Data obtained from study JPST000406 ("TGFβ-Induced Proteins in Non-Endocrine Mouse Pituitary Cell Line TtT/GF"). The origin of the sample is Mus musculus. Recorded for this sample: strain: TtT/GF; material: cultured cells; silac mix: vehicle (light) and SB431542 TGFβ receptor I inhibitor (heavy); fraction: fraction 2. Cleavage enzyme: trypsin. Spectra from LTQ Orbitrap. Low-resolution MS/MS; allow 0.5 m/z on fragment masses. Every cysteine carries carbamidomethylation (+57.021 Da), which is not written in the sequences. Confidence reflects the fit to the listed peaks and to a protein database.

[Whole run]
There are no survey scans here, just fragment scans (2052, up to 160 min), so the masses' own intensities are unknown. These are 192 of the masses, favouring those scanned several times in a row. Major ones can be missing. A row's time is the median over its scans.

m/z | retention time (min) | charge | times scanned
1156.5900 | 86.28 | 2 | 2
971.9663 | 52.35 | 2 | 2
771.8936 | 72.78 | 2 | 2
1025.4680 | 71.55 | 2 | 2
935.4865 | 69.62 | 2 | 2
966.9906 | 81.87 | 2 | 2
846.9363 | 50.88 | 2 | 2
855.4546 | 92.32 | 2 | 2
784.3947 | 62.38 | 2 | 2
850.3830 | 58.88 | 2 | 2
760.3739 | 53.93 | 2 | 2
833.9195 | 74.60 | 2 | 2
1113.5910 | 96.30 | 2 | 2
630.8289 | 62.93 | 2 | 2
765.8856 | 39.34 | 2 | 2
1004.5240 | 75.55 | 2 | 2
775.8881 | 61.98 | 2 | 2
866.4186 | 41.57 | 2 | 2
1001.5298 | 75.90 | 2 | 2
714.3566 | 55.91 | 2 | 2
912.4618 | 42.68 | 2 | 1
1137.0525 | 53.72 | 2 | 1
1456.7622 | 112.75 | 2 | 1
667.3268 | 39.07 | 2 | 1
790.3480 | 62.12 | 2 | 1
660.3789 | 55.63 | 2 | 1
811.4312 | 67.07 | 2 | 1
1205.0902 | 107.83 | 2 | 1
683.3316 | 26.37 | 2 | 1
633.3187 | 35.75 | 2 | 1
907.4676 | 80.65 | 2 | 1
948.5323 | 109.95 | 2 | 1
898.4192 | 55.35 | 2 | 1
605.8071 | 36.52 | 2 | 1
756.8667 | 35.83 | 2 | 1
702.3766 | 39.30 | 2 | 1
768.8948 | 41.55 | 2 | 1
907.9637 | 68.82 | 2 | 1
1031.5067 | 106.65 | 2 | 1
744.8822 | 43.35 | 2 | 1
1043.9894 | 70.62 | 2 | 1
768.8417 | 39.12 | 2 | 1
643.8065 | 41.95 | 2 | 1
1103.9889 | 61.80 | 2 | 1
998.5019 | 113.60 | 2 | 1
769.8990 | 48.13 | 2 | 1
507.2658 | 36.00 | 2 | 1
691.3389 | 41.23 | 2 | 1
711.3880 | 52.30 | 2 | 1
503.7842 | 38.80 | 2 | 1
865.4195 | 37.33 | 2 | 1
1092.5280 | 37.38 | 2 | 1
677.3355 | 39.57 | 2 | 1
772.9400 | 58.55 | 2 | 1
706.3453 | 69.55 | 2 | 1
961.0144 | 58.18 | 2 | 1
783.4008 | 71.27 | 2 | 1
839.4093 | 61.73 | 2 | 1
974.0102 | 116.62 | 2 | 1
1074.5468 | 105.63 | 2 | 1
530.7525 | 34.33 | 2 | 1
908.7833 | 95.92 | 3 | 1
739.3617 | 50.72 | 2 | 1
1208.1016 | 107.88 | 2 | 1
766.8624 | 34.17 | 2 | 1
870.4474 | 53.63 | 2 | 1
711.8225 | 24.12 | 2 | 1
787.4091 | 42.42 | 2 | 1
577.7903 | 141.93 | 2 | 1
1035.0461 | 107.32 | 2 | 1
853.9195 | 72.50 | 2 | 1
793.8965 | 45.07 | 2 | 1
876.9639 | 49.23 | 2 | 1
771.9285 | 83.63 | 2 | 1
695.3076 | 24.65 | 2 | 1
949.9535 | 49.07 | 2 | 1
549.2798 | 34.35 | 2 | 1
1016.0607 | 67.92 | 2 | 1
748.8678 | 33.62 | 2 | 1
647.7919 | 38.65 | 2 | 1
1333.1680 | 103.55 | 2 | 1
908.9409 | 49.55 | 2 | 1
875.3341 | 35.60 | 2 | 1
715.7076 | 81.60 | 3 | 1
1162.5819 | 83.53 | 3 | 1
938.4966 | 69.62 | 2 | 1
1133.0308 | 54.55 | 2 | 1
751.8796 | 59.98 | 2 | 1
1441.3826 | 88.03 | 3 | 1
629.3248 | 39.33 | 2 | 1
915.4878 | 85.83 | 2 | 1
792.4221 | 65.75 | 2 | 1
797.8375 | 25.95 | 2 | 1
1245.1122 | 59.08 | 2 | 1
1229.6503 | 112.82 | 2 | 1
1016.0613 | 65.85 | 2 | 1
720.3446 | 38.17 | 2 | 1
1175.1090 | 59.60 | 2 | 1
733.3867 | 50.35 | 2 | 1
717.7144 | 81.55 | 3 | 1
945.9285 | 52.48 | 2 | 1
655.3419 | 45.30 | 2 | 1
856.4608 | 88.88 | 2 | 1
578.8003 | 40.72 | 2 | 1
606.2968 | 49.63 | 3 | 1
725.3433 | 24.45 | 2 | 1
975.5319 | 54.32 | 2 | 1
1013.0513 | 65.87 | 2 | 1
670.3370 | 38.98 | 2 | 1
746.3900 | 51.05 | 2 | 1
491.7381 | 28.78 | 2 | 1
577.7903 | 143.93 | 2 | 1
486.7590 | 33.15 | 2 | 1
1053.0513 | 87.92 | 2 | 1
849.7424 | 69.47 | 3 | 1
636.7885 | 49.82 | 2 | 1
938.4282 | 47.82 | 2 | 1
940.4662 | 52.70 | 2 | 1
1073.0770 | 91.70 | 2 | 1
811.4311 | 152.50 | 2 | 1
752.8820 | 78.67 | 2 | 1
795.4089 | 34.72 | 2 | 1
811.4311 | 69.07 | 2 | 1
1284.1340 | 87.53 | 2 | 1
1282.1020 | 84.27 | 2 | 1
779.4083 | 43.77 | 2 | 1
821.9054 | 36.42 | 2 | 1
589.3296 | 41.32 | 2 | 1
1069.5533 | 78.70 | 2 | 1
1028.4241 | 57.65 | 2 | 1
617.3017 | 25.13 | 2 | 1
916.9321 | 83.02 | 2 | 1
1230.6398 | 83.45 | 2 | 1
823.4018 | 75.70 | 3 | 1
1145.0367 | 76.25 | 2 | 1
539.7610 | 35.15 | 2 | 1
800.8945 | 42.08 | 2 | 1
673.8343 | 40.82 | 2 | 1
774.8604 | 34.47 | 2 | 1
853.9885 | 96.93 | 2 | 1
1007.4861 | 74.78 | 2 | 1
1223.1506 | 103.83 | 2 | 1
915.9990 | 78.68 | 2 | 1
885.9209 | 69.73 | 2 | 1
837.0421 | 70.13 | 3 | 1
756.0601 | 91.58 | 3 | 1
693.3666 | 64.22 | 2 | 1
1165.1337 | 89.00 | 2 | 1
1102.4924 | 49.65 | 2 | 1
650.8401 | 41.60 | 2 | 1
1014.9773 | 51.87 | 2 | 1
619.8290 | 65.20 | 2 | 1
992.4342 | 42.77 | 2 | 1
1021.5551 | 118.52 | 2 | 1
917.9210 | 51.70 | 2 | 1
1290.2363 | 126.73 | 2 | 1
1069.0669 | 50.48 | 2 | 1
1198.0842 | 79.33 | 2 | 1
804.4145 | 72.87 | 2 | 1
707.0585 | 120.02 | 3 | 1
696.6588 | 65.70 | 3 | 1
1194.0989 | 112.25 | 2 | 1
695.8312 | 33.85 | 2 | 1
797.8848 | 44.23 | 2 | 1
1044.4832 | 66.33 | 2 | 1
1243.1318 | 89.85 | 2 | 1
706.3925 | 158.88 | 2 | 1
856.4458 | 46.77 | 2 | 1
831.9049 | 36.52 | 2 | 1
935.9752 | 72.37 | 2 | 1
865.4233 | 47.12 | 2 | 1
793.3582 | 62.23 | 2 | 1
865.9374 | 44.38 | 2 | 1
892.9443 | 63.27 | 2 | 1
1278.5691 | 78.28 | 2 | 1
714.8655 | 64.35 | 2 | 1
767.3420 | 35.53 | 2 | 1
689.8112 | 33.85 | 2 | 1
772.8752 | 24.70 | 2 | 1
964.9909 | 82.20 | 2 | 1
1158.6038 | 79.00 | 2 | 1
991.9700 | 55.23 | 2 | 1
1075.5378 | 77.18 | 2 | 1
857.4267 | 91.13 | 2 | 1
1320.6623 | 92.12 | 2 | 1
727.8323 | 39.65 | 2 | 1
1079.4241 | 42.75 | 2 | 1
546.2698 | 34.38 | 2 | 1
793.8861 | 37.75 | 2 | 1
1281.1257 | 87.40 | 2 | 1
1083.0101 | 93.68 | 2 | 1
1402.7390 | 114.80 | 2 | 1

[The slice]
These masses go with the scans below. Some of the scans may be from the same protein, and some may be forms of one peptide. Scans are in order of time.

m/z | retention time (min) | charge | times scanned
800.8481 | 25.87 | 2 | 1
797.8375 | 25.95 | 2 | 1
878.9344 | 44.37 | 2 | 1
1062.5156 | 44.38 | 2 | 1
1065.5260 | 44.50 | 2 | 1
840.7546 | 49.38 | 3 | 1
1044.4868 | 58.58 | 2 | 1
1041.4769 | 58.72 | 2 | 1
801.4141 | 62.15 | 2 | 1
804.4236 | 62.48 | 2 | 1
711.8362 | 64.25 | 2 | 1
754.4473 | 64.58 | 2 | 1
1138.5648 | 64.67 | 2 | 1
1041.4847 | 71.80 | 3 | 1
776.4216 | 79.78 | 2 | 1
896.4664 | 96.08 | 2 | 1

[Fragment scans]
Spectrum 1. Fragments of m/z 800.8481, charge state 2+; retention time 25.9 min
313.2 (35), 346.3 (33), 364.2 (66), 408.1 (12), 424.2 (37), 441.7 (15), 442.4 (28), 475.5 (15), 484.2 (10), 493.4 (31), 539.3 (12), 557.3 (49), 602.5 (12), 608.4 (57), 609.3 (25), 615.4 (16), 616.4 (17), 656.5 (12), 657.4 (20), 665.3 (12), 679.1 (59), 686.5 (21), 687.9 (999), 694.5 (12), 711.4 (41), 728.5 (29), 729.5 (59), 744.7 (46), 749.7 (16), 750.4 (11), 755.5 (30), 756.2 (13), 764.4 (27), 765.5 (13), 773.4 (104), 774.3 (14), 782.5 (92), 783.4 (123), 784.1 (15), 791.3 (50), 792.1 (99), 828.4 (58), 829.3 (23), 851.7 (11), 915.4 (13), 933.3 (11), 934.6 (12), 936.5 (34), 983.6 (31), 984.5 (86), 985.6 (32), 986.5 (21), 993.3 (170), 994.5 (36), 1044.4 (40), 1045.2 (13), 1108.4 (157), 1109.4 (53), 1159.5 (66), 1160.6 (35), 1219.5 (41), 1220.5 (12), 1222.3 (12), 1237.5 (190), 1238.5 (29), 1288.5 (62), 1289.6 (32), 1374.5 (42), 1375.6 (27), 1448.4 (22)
Top candidate: IIHEDGYSEDECK(+6)
Probability: 99%
From: Guanine nucleotide-binding protein G(i) subunit alpha-3 (Gnai3, Q9DC51)
Fragment ions: y2 = 313.2, b3-H2O = 346.3, b3 = 364.2, y3-H2O = 424.2, b4 = 493.4, y4 = 557.3, b5 = 608.4, b5 isotope = 609.3, b6 = 665.3, y11²⁺ = 687.9, y6 = 773.4, y6 isotope = 774.3, prec-H2O²⁺ = 792.1, b7 = 828.4, b7 isotope = 829.3, b8 = 915.4, y8 = 993.3, y8 isotope = 994.5, b9 = 1044.4, y9 = 1108.4, y9 isotope = 1109.4, b10 = 1159.5, b10 isotope = 1160.6, y10-H2O = 1219.5, y10 = 1237.5, y10 isotope = 1238.5, b11 = 1288.5, b11 isotope = 1289.6, y11 = 1374.5, y11 isotope = 1375.6, b12 = 1448.4

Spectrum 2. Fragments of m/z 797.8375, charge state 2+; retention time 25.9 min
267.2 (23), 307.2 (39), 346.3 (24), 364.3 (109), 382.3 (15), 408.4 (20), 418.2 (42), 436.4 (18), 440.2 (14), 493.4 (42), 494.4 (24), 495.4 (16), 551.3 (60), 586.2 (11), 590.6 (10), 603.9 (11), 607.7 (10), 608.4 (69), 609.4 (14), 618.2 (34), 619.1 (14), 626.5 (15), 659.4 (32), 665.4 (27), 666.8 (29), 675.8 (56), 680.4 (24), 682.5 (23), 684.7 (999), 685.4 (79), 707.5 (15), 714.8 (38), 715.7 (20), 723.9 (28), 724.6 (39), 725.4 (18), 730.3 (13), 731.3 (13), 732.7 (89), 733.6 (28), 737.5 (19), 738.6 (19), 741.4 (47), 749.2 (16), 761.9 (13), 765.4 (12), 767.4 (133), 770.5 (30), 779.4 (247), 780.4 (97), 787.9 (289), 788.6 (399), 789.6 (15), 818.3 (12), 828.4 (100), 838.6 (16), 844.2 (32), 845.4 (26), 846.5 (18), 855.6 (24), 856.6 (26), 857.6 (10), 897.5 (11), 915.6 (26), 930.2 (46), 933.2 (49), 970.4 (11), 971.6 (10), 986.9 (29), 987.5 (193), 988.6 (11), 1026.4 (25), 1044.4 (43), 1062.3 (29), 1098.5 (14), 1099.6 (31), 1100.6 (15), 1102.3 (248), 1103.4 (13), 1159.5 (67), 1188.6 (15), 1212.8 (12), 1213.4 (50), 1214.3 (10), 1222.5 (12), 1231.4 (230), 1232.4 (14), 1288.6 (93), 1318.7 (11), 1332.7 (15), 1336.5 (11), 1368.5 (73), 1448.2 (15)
Compared with scan 1, this peptide measures about 6.02 Da lighter. Shared peaks include scan 1's b4, b5, b6, b7, b8, b9, b10 and b11. Shifted by that mass: scan 1's y2 to 307.2, y4 to 551.3, y6 to 767.4, y8 to 987.5, y9 to 1102.3.
Top candidate: IIHEDGYSEDECK
Probability: 99%
From: Guanine nucleotide-binding protein G(i) subunit alpha-3 (Gnai3, Q9DC51)
Fragment ions: y2 = 307.2, b3-H2O = 346.3, b3 = 364.3, y3-H2O = 418.2, b4 = 493.4, y4 = 551.3, b5 = 608.4, b5 isotope = 609.4, b6 = 665.4, y5 = 680.4, y11²⁺ = 684.7, y12-H2O²⁺ or y12-NH3²⁺ = 732.7, y12²⁺ = 741.4, y6 = 767.4, prec-H2O²⁺ = 788.6, b7 = 828.4, b8 = 915.6, y7 = 930.2, y8 = 987.5, y8 isotope = 988.6, b9-H2O = 1026.4, b9 = 1044.4, y9 = 1102.3, y9 isotope = 1103.4, b10 = 1159.5, y10-H2O = 1213.4, y10-H2O isotope = 1214.3, y10 = 1231.4, y10 isotope = 1232.4, b11 = 1288.6, y11 = 1368.5

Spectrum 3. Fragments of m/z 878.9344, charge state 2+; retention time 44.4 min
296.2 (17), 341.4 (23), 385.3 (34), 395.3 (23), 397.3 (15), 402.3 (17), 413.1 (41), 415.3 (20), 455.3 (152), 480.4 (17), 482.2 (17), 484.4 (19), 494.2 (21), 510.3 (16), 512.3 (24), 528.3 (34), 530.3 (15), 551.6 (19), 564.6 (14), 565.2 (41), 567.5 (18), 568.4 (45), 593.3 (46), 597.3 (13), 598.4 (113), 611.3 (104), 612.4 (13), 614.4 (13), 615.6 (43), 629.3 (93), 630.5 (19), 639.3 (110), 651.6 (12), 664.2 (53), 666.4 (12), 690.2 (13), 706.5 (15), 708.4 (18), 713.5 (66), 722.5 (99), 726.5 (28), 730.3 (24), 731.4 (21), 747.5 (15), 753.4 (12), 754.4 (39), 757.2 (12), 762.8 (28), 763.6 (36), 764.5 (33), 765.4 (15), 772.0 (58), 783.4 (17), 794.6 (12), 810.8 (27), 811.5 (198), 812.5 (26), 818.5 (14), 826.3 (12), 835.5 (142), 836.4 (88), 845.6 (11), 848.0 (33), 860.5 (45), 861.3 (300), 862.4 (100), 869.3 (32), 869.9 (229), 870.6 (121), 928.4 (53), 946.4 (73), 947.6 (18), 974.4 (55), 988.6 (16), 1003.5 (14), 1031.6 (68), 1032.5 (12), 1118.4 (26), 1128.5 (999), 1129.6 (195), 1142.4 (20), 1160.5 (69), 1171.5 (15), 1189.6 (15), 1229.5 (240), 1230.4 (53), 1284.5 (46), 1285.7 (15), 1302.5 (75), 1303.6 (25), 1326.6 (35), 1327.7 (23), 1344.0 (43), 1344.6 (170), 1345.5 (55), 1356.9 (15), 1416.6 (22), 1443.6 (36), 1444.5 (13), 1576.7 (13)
Top candidate: LTVVDTPGYGDAINCR(+6)
Probability: 99%
From: Septin-2 (Septin2, P42208)
Fragment ions: a4 = 385.3, b4-H2O = 395.3, y3 = 455.3, b5 = 528.3, y4 = 568.4, b6-H2O = 611.3, b6-H2O isotope = 612.4, b6 = 629.3, b6 isotope = 630.5, y5 = 639.3, y13²⁺ = 722.5, b7 = 726.5, y6 = 754.4, y14²⁺ = 772.0, y7 = 811.5, y7 isotope = 812.5, prec-H2O²⁺ = 869.9, b9-H2O = 928.4, b9 = 946.4, b9 isotope = 947.6, y8 = 974.4, b10 = 1003.5, y9 = 1031.6, y9 isotope = 1032.5, y10 = 1128.5, y10 isotope = 1129.6, y11 = 1229.5, y11 isotope = 1230.4, b13 = 1302.5, b13 isotope = 1303.6, y12-H2O = 1326.6, y12-H2O isotope = 1327.7, y12 = 1344.6, y12 isotope = 1345.5, b14 = 1416.6, y13 = 1443.6, y13 isotope = 1444.5

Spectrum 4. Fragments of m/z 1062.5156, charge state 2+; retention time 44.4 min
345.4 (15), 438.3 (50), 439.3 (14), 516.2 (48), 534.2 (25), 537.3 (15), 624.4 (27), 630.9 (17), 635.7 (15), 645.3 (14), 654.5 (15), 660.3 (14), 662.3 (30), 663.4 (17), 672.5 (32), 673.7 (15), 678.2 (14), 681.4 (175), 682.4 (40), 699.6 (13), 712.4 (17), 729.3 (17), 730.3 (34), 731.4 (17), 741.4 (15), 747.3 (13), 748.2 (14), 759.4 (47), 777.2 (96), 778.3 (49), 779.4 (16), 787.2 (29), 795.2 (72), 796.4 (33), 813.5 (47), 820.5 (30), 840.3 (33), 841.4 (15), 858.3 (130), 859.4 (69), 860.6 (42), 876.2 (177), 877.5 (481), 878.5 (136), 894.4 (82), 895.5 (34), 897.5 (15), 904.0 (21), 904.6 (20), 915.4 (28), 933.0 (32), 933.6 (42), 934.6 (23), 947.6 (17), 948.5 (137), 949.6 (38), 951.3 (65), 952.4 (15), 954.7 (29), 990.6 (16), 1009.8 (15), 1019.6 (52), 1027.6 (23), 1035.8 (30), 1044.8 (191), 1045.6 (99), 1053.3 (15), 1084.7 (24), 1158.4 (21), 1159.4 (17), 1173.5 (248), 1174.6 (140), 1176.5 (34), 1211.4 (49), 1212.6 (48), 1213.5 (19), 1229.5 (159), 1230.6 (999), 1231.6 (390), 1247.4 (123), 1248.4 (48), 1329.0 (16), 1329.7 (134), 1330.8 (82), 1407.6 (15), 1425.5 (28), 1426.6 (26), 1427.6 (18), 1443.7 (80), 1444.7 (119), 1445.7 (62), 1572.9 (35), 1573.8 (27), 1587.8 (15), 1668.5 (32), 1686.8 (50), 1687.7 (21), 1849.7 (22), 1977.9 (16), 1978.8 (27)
Top candidate: ESTSFQDVGPQAPVGSVYQK
Probability: 99%
From: Drebrin-like protein (Dbnl, Q62418)
Fragment ions: y3 = 438.3, y3 isotope = 439.3, b5-H2O = 534.2, y4 = 537.3, y5 = 624.4, b6-H2O = 662.3, b6-H2O isotope = 663.4, y6 = 681.4, y6 isotope = 682.4, b7-H2O = 777.2, b7 = 795.2, b7 isotope = 796.4, b8-H2O = 876.2, y8 = 877.5, y8 isotope = 878.5, b8 = 894.4, b8 isotope = 895.5, y17²⁺ = 904.0, y9 = 948.5, y9 isotope = 949.6, b9 = 951.3, b9 isotope = 952.4, y18²⁺ = 954.7, b11-H2O = 1158.4, y11 = 1173.5, y11 isotope = 1174.6, b11 = 1176.5, b12-H2O = 1229.5, y12 = 1230.6, y12 isotope = 1231.6, b12 = 1247.4, b12 isotope = 1248.4, y13 = 1329.7, y13 isotope = 1330.8, b14-H2O = 1425.5, b14 = 1443.7, y14 = 1444.7, y14 isotope = 1445.7, y15 = 1572.9, y15 isotope = 1573.8, b17 = 1686.8, b17 isotope = 1687.7, b18 = 1849.7

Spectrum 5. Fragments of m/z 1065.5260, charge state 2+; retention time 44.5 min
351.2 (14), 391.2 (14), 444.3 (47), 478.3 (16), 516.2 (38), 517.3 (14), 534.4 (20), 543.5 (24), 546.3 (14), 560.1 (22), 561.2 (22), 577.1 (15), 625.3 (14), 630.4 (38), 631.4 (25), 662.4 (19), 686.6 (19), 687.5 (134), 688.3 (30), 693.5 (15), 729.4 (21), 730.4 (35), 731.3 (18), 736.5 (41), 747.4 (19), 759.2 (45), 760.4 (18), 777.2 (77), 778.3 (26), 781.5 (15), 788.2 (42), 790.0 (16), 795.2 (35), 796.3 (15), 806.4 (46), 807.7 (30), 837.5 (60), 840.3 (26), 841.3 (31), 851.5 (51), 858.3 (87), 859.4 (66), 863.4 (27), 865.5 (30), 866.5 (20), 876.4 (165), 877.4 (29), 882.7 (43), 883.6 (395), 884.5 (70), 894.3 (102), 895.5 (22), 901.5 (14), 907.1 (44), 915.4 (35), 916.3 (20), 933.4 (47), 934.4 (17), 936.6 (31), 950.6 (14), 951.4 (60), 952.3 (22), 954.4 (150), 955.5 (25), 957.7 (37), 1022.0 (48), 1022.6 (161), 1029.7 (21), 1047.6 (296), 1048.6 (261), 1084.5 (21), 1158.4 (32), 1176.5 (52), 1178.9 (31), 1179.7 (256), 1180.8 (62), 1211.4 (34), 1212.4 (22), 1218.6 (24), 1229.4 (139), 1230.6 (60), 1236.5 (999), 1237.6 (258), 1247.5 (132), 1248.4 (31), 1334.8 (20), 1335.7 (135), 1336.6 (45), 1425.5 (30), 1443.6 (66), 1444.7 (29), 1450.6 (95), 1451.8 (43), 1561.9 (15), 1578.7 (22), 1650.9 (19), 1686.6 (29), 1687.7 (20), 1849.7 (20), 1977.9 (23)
Relative to scan 4, the neutral mass is about 6.02 Da heavier. The peaks in common include scan 4's b7, b8, b9, b11, b12, b14, b17 and b18. Shifted by that mass: scan 4's y3 to 444.3, y4 to 543.5, y5 to 630.4, y6 to 687.5, y8 to 883.6.
Top candidate: ESTSFQDVGPQAPVGSVYQK(+6)
Probability: 99%
From: Drebrin-like protein (Dbnl, Q62418)
Fragment ions: y3 = 444.3, b5-H2O = 534.4, y4 = 543.5, y5 = 630.4, y6 = 687.5, y6 isotope = 688.3, b7-H2O = 777.2, b7 = 795.2, b7 isotope = 796.3, y8-H2O = 865.5, b8-H2O = 876.4, y8 = 883.6, y8 isotope = 884.5, b8 = 894.3, b8 isotope = 895.5, y17²⁺ = 907.1, b9-H2O = 933.4, y9-H2O = 936.6, b9 = 951.4, b9 isotope = 952.3, y9 = 954.4, y9 isotope = 955.5, y18²⁺ = 957.7, b11-H2O = 1158.4, b11 = 1176.5, y11 = 1179.7, y11 isotope = 1180.8, y12-H2O = 1218.6, b12-H2O = 1229.4, y12 = 1236.5, y12 isotope = 1237.6, b12 = 1247.5, b12 isotope = 1248.4, y13 = 1335.7, y13 isotope = 1336.6, b14-H2O = 1425.5, b14 = 1443.6, b14 isotope = 1444.7, y14 = 1450.6, y14 isotope = 1451.8, y15 = 1578.7, b17 = 1686.6, b17 isotope = 1687.7, b18 = 1849.7, b19 = 1977.9

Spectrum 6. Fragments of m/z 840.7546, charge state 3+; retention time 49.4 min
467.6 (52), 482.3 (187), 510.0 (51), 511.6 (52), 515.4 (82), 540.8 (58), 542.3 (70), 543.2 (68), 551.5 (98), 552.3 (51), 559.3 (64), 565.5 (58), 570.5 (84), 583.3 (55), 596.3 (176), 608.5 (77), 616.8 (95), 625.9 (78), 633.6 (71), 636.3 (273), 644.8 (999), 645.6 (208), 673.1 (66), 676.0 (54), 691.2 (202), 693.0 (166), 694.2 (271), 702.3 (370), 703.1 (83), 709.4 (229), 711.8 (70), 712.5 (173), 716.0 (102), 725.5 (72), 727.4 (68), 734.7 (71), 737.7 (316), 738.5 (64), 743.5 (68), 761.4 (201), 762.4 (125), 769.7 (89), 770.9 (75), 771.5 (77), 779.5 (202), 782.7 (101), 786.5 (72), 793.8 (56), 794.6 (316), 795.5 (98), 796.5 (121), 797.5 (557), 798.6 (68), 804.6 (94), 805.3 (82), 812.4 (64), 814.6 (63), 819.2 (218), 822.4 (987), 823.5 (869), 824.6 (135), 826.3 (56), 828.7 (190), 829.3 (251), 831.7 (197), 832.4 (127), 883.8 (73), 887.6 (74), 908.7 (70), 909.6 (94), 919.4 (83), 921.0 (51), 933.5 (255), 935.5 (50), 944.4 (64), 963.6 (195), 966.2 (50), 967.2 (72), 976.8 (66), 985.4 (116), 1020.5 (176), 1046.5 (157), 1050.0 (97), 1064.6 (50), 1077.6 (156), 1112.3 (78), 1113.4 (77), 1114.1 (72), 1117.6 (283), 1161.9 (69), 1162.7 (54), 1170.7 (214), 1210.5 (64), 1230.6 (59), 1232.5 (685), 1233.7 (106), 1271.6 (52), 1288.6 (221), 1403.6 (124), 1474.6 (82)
Top candidate: K(+6)IDAAQNWLADPNGGPEGEEQIR(+6)
Probability: 99%
From: Vinculin (Vcl, Q64727)
Fragment ions: y8²⁺ = 482.3, b10²⁺ = 559.3, y11²⁺ = 596.3, b11²⁺ = 616.8, y12²⁺ = 644.8, y13²⁺ = 702.3, y14²⁺ = 737.7, b15²⁺ = 779.5, y15²⁺ = 794.6, y16²⁺ = 887.6, b18²⁺ = 921.0, b8 = 933.5, y17²⁺ = 944.4, b19²⁺ = 985.4, y9 = 1020.5, b9 = 1046.5, b20²⁺ = 1050.0, y10 = 1077.6, b21²⁺ = 1114.1, b10 = 1117.6, b22²⁺ = 1170.7, b11 = 1232.5, b11 isotope = 1233.7, y12 = 1288.6, y13 = 1403.6, y14 = 1474.6

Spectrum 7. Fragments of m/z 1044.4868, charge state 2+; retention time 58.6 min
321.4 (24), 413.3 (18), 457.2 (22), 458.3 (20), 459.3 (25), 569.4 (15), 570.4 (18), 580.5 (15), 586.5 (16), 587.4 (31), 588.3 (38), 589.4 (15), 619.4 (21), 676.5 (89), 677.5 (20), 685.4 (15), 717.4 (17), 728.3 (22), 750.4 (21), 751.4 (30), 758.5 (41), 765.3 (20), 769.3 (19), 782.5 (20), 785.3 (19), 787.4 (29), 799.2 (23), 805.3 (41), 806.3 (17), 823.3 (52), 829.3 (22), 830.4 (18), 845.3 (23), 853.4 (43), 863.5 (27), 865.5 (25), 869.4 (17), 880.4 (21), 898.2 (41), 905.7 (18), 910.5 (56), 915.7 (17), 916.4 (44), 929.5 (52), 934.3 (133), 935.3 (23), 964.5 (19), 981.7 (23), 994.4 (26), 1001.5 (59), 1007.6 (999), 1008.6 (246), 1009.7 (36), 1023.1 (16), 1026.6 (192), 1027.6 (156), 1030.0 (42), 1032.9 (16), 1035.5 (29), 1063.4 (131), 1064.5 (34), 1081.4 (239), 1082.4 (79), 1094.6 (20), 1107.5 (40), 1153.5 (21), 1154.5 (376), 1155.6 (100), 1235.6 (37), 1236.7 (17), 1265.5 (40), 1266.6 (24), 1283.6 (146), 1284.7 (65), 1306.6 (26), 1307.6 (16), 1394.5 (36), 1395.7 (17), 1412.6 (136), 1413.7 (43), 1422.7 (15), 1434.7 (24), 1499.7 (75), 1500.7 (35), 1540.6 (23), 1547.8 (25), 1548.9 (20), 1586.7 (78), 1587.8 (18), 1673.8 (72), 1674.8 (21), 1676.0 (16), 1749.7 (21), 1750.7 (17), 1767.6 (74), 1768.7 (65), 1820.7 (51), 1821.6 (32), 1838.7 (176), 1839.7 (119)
Top candidate: APDMSSSEEFPSFGAQVAPK(+6)
Probability: 99%
From: Vigilin (Hdlbp, Q8VDJ3)
Fragment ions: y3 = 321.4, y6 = 619.4, y7 = 676.5, y7 isotope = 677.5, y14²⁺ = 750.4, b8-H2O = 787.4, y8 = 823.3, y9 = 910.5, b9-H2O = 916.4, b9 = 934.3, b9 isotope = 935.3, y10 = 1007.6, y10 isotope = 1008.6, prec-H2O²⁺ = 1035.5, b10-H2O = 1063.4, b10-H2O isotope = 1064.5, b10 = 1081.4, b10 isotope = 1082.4, y11 = 1154.5, y11 isotope = 1155.6, b12 = 1265.5, y12 = 1283.6, y12 isotope = 1284.7, y13 or b13 = 1412.6, y14 = 1499.7, y14 isotope = 1500.7, b15 = 1540.6, y15 = 1586.7, y15 isotope = 1587.8, y16 = 1673.8, y16 isotope = 1674.8, b17-H2O = 1749.7, b17 = 1767.6, b17 isotope = 1768.7, b18-H2O = 1820.7, b18 = 1838.7, b18 isotope = 1839.7

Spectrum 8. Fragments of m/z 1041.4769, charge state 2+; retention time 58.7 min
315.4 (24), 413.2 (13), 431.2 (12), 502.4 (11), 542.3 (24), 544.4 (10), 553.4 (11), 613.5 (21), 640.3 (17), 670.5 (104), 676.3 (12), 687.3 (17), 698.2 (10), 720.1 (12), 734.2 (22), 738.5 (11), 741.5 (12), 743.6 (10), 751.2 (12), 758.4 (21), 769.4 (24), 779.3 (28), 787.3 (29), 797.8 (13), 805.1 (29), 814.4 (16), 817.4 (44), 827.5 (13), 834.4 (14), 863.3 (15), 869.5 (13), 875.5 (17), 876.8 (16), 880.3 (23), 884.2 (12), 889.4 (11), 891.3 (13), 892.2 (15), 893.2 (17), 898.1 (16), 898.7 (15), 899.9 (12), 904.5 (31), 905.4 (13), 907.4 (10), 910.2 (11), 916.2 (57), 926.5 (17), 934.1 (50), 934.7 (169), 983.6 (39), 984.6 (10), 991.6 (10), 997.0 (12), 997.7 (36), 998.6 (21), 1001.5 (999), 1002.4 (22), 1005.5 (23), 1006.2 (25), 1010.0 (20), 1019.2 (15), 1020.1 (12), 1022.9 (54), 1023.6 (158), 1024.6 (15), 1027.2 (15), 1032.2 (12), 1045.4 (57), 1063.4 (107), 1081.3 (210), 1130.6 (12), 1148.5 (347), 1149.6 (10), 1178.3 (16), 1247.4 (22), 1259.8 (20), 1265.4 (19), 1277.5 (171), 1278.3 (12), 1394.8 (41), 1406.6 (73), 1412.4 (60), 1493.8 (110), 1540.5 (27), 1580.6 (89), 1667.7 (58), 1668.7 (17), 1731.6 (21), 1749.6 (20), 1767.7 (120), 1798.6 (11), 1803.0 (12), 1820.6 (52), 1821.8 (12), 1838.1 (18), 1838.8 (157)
Compared with scan 7, this peptide measures about 6.02 Da lighter. The peaks in common include that scan's b10, b15, b17 and b18. Shifted by that mass: that scan's y6 to 613.5, y7 to 670.5, y8 to 817.4, y9 to 904.5, y10 to 1001.5.
Top candidate: APDMSSSEEFPSFGAQVAPK
Probability: 99%
From: Vigilin (Hdlbp, Q8VDJ3)
Fragment ions: y5 = 542.3, y6 = 613.5, y7 = 670.5, b8-H2O = 787.3, b8 = 805.1, y8 = 817.4, y9 = 904.5, y9 isotope = 905.4, b9-H2O = 916.2, y10 = 1001.5, y10 isotope = 1002.4, b10-H2O = 1063.4, b10 = 1081.3, y11 = 1148.5, y11 isotope = 1149.6, b12-H2O = 1247.4, y12 = 1277.5, y13 = 1406.6, b13 = 1412.4, y14 = 1493.8, b15 = 1540.5, y15 = 1580.6, y16 = 1667.7, b17-H2O = 1749.6, b17 = 1767.7, b18-H2O = 1820.6, b18 = 1838.8

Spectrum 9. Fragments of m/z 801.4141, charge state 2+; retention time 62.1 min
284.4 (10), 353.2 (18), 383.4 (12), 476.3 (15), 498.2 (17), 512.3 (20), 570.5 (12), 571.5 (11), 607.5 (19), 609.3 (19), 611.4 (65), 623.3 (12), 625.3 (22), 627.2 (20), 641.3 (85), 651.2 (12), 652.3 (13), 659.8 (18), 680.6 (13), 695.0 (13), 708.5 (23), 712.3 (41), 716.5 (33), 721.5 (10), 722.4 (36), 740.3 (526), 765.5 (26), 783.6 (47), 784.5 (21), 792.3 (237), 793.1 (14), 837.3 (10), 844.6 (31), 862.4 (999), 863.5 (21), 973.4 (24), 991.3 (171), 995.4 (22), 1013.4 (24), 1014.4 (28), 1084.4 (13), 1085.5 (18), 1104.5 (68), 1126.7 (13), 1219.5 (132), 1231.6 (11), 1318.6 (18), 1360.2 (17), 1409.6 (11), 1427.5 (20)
Top candidate: AVLVDLEPGTMDSVR
Probability: 99%
From: Tubulin beta-4B chain (Tubb4b, P68372) (or a close relative)
Fragment ions: b6 = 611.4, y6 = 708.5, a7 = 712.3, y13²⁺ = 716.5, b7-H2O = 722.4, b7 = 740.3, prec-H2O²⁺ = 792.3, y8 = 862.4, y8 isotope = 863.5, y9-H2O = 973.4, y9 = 991.3, b10 = 995.4, y10 = 1104.5, y11 = 1219.5, b14 = 1427.5

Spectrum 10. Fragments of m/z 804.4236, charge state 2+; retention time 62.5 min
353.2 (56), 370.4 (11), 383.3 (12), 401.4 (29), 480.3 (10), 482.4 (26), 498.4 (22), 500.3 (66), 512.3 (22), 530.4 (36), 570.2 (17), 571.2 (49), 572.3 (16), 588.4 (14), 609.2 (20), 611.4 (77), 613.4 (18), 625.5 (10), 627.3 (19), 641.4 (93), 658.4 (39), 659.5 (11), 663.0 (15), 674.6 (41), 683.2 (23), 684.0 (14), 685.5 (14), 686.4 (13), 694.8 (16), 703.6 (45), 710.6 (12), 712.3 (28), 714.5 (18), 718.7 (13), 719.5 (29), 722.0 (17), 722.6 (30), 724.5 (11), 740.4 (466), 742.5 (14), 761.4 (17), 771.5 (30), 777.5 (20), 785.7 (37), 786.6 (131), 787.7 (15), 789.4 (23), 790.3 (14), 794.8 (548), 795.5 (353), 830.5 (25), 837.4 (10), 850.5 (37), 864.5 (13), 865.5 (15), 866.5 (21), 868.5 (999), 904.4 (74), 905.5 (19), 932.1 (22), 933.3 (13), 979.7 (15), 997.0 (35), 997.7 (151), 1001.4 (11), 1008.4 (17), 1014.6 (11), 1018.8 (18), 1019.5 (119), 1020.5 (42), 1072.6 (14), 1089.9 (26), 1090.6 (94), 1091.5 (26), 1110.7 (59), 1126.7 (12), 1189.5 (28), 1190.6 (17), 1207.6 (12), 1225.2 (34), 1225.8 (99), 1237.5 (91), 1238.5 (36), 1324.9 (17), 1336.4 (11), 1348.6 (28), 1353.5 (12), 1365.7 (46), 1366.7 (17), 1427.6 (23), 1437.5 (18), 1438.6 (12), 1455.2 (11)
Compared with scan 9, the neutral mass is about 6.02 Da heavier. Recurring here: scan 9's b6, b7 and b14. Shifted by that mass, divided by the ion's charge: scan 9's y8 to 868.5, y9 to 997.7, y10 to 1110.7, y11 to 1225.8, y13²⁺ to 719.5.
Top candidate: AVLVDLEPGTMDSVR(+6)
Probability: 99%
From: Tubulin beta-4B chain (Tubb4b, P68372) (or a close relative)
Fragment ions: y4 = 482.4, b5 = 498.4, b6 = 611.4, y13²⁺ = 719.5, b7-H2O = 722.6, b7 = 740.4, y7 = 771.5, prec-H2O²⁺ = 795.5, y8-H2O = 850.5, a9 = 866.5, y8 = 868.5, y9 = 997.7, y10 = 1110.7, y11 = 1225.8, b14 = 1427.6

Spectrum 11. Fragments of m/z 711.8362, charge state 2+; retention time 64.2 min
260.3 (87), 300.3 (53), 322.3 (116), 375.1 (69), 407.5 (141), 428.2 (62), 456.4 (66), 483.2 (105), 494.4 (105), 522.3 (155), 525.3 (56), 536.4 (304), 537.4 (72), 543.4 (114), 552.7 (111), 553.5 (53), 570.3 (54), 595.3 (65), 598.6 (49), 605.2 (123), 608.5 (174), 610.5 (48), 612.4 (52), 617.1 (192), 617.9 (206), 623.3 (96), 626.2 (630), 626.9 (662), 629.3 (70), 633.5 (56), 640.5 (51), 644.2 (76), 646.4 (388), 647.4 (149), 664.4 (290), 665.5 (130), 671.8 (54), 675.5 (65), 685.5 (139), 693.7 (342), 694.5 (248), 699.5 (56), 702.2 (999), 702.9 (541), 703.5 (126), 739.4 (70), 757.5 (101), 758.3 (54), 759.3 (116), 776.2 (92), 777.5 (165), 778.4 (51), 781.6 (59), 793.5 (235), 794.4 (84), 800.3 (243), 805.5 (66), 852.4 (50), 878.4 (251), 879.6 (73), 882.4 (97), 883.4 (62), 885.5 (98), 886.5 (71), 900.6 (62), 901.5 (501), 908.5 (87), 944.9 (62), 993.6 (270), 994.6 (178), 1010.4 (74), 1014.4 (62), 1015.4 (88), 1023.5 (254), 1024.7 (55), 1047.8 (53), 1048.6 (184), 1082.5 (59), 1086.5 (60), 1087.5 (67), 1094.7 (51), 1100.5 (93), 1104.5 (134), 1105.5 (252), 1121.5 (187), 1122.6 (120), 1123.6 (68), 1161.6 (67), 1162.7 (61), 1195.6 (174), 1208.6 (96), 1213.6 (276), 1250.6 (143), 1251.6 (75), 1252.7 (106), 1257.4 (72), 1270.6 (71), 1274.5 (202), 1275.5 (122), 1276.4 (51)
Top candidate: GIFGFTDSDCIGK(+6)
Probability: 99%
From: Tryptophan--tRNA ligase, cytoplasmic (Wars1, P32921)
Fragment ions: b3-H2O = 300.3, b4 = 375.1, b5 = 522.3, b6 = 623.3, y11²⁺ = 626.9, y6 = 685.5, prec-H2O²⁺ = 702.9, y7 = 800.3, y8 = 901.5, y9 = 1048.6, b10-H2O = 1082.5, y10-H2O = 1087.5, b10 = 1100.5, y10 = 1105.5, b11-H2O = 1195.6, b11 = 1213.6, y11 = 1252.7, b12 = 1270.6

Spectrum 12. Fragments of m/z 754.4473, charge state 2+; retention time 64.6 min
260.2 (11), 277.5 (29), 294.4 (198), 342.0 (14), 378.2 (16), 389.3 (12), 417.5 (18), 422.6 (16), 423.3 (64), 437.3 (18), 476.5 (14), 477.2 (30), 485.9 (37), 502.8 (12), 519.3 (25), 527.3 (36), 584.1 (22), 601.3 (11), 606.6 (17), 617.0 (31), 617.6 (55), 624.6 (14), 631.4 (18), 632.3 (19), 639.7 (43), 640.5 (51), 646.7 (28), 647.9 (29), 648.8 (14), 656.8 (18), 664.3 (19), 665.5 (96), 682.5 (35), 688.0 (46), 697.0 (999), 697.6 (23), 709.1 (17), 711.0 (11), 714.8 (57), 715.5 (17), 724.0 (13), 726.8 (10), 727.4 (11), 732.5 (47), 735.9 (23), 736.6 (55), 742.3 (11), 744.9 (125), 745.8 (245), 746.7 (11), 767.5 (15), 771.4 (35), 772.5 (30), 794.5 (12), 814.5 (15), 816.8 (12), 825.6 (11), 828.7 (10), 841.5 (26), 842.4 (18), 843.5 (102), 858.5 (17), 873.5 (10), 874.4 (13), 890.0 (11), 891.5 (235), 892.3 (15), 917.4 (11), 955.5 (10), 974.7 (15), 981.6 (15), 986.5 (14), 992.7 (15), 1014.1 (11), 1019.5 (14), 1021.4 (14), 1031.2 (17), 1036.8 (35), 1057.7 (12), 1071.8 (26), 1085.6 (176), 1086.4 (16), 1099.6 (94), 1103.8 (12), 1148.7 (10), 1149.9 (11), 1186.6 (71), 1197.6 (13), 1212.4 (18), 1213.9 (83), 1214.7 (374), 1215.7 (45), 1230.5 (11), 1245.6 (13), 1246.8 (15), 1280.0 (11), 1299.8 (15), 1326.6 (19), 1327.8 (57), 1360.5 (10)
Top candidate: DILLR(+6)PELEELR(+6)
Probability: 99%
From: NADH-cytochrome b5 reductase 3 (Cyb5r3, Q9DCN2)
Fragment ions: y2 = 294.4, y3 = 423.3, y8²⁺ = 527.3, b5 = 617.6, y10²⁺ = 640.5, y5 = 665.5, y11-H2O²⁺ = 688.0, y11²⁺ = 697.0, prec-H2O²⁺ = 745.8, b7 = 843.5, y7 = 891.5, y7 isotope = 892.3, b9 = 1085.6, b10 = 1214.7, b10 isotope = 1215.7, b11 = 1327.8

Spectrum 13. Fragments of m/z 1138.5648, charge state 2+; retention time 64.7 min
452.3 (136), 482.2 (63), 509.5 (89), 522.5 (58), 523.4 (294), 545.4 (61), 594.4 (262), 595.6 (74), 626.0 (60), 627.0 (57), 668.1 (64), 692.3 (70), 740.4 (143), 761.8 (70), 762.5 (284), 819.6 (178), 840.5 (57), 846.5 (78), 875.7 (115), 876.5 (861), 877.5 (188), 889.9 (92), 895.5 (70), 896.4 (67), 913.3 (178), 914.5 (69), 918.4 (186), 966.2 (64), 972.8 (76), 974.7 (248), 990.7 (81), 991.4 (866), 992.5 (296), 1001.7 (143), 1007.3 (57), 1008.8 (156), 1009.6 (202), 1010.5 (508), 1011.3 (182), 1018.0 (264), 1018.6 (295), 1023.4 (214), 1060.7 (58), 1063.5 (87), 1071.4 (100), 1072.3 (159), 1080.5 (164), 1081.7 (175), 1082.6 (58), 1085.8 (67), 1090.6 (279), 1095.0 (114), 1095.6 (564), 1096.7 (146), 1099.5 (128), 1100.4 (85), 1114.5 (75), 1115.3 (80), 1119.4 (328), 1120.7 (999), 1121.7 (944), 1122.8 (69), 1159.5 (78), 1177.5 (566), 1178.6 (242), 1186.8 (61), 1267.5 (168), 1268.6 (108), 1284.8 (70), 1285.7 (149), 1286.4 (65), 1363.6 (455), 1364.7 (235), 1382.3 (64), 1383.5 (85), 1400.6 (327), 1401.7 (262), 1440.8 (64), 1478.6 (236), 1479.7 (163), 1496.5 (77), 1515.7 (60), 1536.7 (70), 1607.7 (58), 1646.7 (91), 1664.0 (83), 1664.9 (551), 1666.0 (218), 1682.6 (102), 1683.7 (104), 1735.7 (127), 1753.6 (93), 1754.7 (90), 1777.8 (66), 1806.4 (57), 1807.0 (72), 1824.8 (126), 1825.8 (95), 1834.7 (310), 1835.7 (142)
Top candidate: IQSLGLGEDWSVDGGPAAAGGGQK(+6)
Probability: 99%
From: Procollagen-lysine,2-oxoglutarate 5-dioxygenase 1 (Plod1, Q9R0E2)
Fragment ions: y5 = 452.3, b5-NH3 = 482.2, y6 = 523.4, y7 or b6-H2O = 594.4, y9 = 762.5, y10 = 819.6, y11 = 876.5, y11 isotope = 877.5, b9-H2O = 895.5, b9 = 913.3, b9 isotope = 914.5, y21²⁺ = 974.7, y12 = 991.4, y12 isotope = 992.5, y22²⁺ = 1018.0, y13 = 1090.6, b10 = 1099.5, b10 isotope = 1100.4, y14-H2O = 1159.5, y14 = 1177.5, y14 isotope = 1178.6, b11 = 1186.8, b12-H2O = 1267.5, b12 = 1285.7, y15 = 1363.6, y15 isotope = 1364.7, b13-NH3 = 1383.5, b13 = 1400.6, b13 isotope = 1401.7, b14-NH3 = 1440.8, y16 = 1478.6, y16 isotope = 1479.7, y17 = 1607.7, y18-H2O = 1646.7, y18 = 1664.9, y18 isotope = 1666.0, b18-H2O = 1735.7, b18 = 1753.6, b18 isotope = 1754.7, y19 = 1777.8, b19-H2O = 1807.0, b19 = 1824.8, b19 isotope = 1825.8, y20 = 1834.7, y20 isotope = 1835.7

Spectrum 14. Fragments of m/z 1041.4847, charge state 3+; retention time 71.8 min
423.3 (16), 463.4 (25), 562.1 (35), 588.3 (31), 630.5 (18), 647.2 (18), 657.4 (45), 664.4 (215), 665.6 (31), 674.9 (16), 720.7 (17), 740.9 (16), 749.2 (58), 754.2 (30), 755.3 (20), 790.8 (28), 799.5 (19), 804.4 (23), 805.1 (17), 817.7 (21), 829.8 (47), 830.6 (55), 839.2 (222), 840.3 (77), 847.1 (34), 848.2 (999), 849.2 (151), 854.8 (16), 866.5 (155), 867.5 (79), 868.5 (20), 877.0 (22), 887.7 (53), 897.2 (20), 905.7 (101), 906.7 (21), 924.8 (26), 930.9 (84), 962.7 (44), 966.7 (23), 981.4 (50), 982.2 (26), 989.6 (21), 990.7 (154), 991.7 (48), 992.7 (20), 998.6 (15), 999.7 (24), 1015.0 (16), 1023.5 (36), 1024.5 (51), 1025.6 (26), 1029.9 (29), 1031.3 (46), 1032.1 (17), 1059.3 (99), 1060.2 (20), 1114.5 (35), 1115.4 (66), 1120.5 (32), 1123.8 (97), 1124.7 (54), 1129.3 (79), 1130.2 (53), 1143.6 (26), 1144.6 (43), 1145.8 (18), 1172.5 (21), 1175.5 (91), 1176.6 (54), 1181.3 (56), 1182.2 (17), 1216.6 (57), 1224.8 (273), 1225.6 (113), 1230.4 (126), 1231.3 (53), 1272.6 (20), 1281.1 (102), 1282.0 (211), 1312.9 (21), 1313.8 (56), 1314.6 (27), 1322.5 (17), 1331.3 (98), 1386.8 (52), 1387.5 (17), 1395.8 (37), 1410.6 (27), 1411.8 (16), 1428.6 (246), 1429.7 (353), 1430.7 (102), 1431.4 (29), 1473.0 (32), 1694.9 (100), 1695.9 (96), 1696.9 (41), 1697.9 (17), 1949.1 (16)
Top candidate: FWEVISDEHGIDPTGTYHGDSDLQLER(+6)
Probability: 99%
From: Tubulin beta-4B chain (Tubb4b, P68372) (or a close relative)
Fragment ions: b3 = 463.4, b4 = 562.1, y10²⁺ = 588.3, y5 = 664.4, y5 isotope = 665.6, y15-H2O²⁺ = 839.2, y15²⁺ = 848.2, y7 = 866.5, y7 isotope = 867.5, y16²⁺ = 905.7, y25³⁺ = 930.9, y18²⁺ = 990.7, y19²⁺ = 1059.3, y20²⁺ = 1123.8, b20²⁺ = 1129.3, b9 = 1143.6, y10 = 1175.5, y10 isotope = 1176.6, y21²⁺ = 1181.3, y22²⁺ = 1224.8, b22²⁺ = 1230.4, y23²⁺ = 1281.1, b11 = 1313.8, b12-H2O = 1410.6, b12-H2O isotope = 1411.8, b12 = 1428.6, y15 = 1694.9, y15 isotope = 1695.9

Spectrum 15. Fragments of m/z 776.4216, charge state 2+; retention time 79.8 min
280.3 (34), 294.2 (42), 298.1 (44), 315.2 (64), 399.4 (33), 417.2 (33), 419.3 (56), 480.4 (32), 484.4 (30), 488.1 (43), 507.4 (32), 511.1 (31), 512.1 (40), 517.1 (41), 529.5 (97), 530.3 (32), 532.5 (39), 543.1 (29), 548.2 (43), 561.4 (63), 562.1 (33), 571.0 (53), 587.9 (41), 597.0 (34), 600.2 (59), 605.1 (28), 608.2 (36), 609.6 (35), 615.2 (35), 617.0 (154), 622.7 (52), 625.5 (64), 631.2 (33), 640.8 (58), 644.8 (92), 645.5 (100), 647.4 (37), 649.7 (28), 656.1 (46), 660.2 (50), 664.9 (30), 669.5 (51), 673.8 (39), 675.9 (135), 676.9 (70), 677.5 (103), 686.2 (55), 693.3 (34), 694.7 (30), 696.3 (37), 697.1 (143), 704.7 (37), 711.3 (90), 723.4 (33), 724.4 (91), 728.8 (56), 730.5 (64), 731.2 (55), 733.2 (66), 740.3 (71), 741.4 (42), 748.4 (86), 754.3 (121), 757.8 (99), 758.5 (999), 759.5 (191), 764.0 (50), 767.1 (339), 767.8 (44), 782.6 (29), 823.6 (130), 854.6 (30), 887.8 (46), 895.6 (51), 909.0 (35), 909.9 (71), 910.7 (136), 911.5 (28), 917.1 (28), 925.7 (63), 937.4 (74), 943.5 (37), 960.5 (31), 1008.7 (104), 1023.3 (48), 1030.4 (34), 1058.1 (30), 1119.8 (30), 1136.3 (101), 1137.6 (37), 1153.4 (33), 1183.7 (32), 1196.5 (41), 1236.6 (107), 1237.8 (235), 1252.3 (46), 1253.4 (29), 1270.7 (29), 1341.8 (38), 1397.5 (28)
Top candidate: WQTLLSVDDLVEK(+6)
Probability: 99%
From: N-acetylglucosamine-6-sulfatase (Gns, Q8BFR4)
Fragment ions: b2 = 315.2, b3-NH3 = 399.4, b4 = 529.5, b4 isotope = 530.3, y5 = 609.6, b5-NH3 = 625.5, y6 = 724.4, prec-H2O²⁺ = 767.1, y7 = 823.6, y8 = 910.7, y8 isotope = 911.5, b8 = 943.5, y10-NH3 = 1119.8, y11 = 1237.8, b11 = 1270.7

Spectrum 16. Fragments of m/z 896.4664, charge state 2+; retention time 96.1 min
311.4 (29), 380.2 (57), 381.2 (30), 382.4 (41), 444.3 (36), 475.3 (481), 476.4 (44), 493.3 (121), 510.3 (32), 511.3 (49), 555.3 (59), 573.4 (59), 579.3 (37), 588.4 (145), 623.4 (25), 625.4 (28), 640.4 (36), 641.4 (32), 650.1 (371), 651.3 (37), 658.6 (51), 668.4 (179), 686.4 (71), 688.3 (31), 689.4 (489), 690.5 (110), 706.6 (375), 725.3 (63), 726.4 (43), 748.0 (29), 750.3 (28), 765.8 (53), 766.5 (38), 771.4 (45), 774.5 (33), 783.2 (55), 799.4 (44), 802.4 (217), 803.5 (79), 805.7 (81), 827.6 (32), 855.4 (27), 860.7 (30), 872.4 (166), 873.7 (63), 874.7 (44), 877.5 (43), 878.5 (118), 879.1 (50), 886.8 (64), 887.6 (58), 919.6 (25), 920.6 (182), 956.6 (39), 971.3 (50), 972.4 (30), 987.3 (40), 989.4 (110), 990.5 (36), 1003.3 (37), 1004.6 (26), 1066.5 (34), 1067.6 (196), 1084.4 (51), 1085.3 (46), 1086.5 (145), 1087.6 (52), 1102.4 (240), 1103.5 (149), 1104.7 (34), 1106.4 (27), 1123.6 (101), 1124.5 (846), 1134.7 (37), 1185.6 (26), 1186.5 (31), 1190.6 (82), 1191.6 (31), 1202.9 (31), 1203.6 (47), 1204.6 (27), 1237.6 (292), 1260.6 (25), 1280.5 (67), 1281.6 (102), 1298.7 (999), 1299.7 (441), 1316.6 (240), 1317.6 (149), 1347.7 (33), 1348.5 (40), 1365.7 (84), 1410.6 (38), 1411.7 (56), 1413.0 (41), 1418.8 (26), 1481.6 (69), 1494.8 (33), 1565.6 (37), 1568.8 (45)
Top candidate: LLAEQLGFDFFEASAK(+6)
Probability: 99%
From: Ras-related protein Rab-3B (Rab3b, Q9CZT8)
Fragment ions: y5-H2O = 493.3, y5 = 511.3, b5 = 555.3, a6 = 640.4, b6 = 668.4, b7 = 725.3, b8-NH3 = 855.4, b8 = 872.4, y8 = 920.6, y9 = 1067.6, y10 = 1124.5, b10 = 1134.7, y11 = 1237.6, b11 = 1281.6, y12-H2O = 1347.7, y12 = 1365.7, b12 = 1410.6, y13 = 1494.8, b14 = 1568.8

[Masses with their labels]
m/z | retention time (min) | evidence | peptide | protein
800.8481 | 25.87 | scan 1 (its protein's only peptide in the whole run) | IIHEDGYSEDECK(+6) | Gnai3 (rests on one peptide)
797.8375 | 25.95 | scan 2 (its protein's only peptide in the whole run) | IIHEDGYSEDECK | Gnai3 (rests on one peptide)
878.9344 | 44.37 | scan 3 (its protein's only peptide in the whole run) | LTVVDTPGYGDAINCR(+6) | Septin2 (rests on one peptide)
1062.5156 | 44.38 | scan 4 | ESTSFQDVGPQAPVGSVYQK | Dbnl
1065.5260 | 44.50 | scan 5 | ESTSFQDVGPQAPVGSVYQK(+6) | Dbnl
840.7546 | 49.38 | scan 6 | K(+6)IDAAQNWLADPNGGPEGEEQIR(+6) | Vcl
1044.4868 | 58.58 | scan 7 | APDMSSSEEFPSFGAQVAPK(+6) | Hdlbp
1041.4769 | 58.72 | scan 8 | APDMSSSEEFPSFGAQVAPK | Hdlbp
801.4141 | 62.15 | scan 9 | AVLVDLEPGTMDSVR | Tubb4b (or a close relative)
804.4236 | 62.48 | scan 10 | AVLVDLEPGTMDSVR(+6) | Tubb4b (or a close relative)
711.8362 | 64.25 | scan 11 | GIFGFTDSDCIGK(+6) | Wars1
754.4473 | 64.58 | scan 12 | DILLR(+6)PELEELR(+6) | Cyb5r3
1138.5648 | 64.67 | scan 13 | IQSLGLGEDWSVDGGPAAAGGGQK(+6) | Plod1
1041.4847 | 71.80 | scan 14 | FWEVISDEHGIDPTGTYHGDSDLQLER(+6) | Tubb4b (or a close relative)
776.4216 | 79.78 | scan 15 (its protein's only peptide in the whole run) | WQTLLSVDDLVEK(+6) | Gns (rests on one peptide)
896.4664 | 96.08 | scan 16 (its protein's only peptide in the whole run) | LLAEQLGFDFFEASAK(+6) | Rab3b (rests on one peptide)

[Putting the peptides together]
- Scans 9, 10 and 14: 2 peptides of Tubulin beta-4B chain (Tubb4b, P68372). These scans cover residues 20-46 and 63-77 of its 445 residues. Each could also come from a close relative.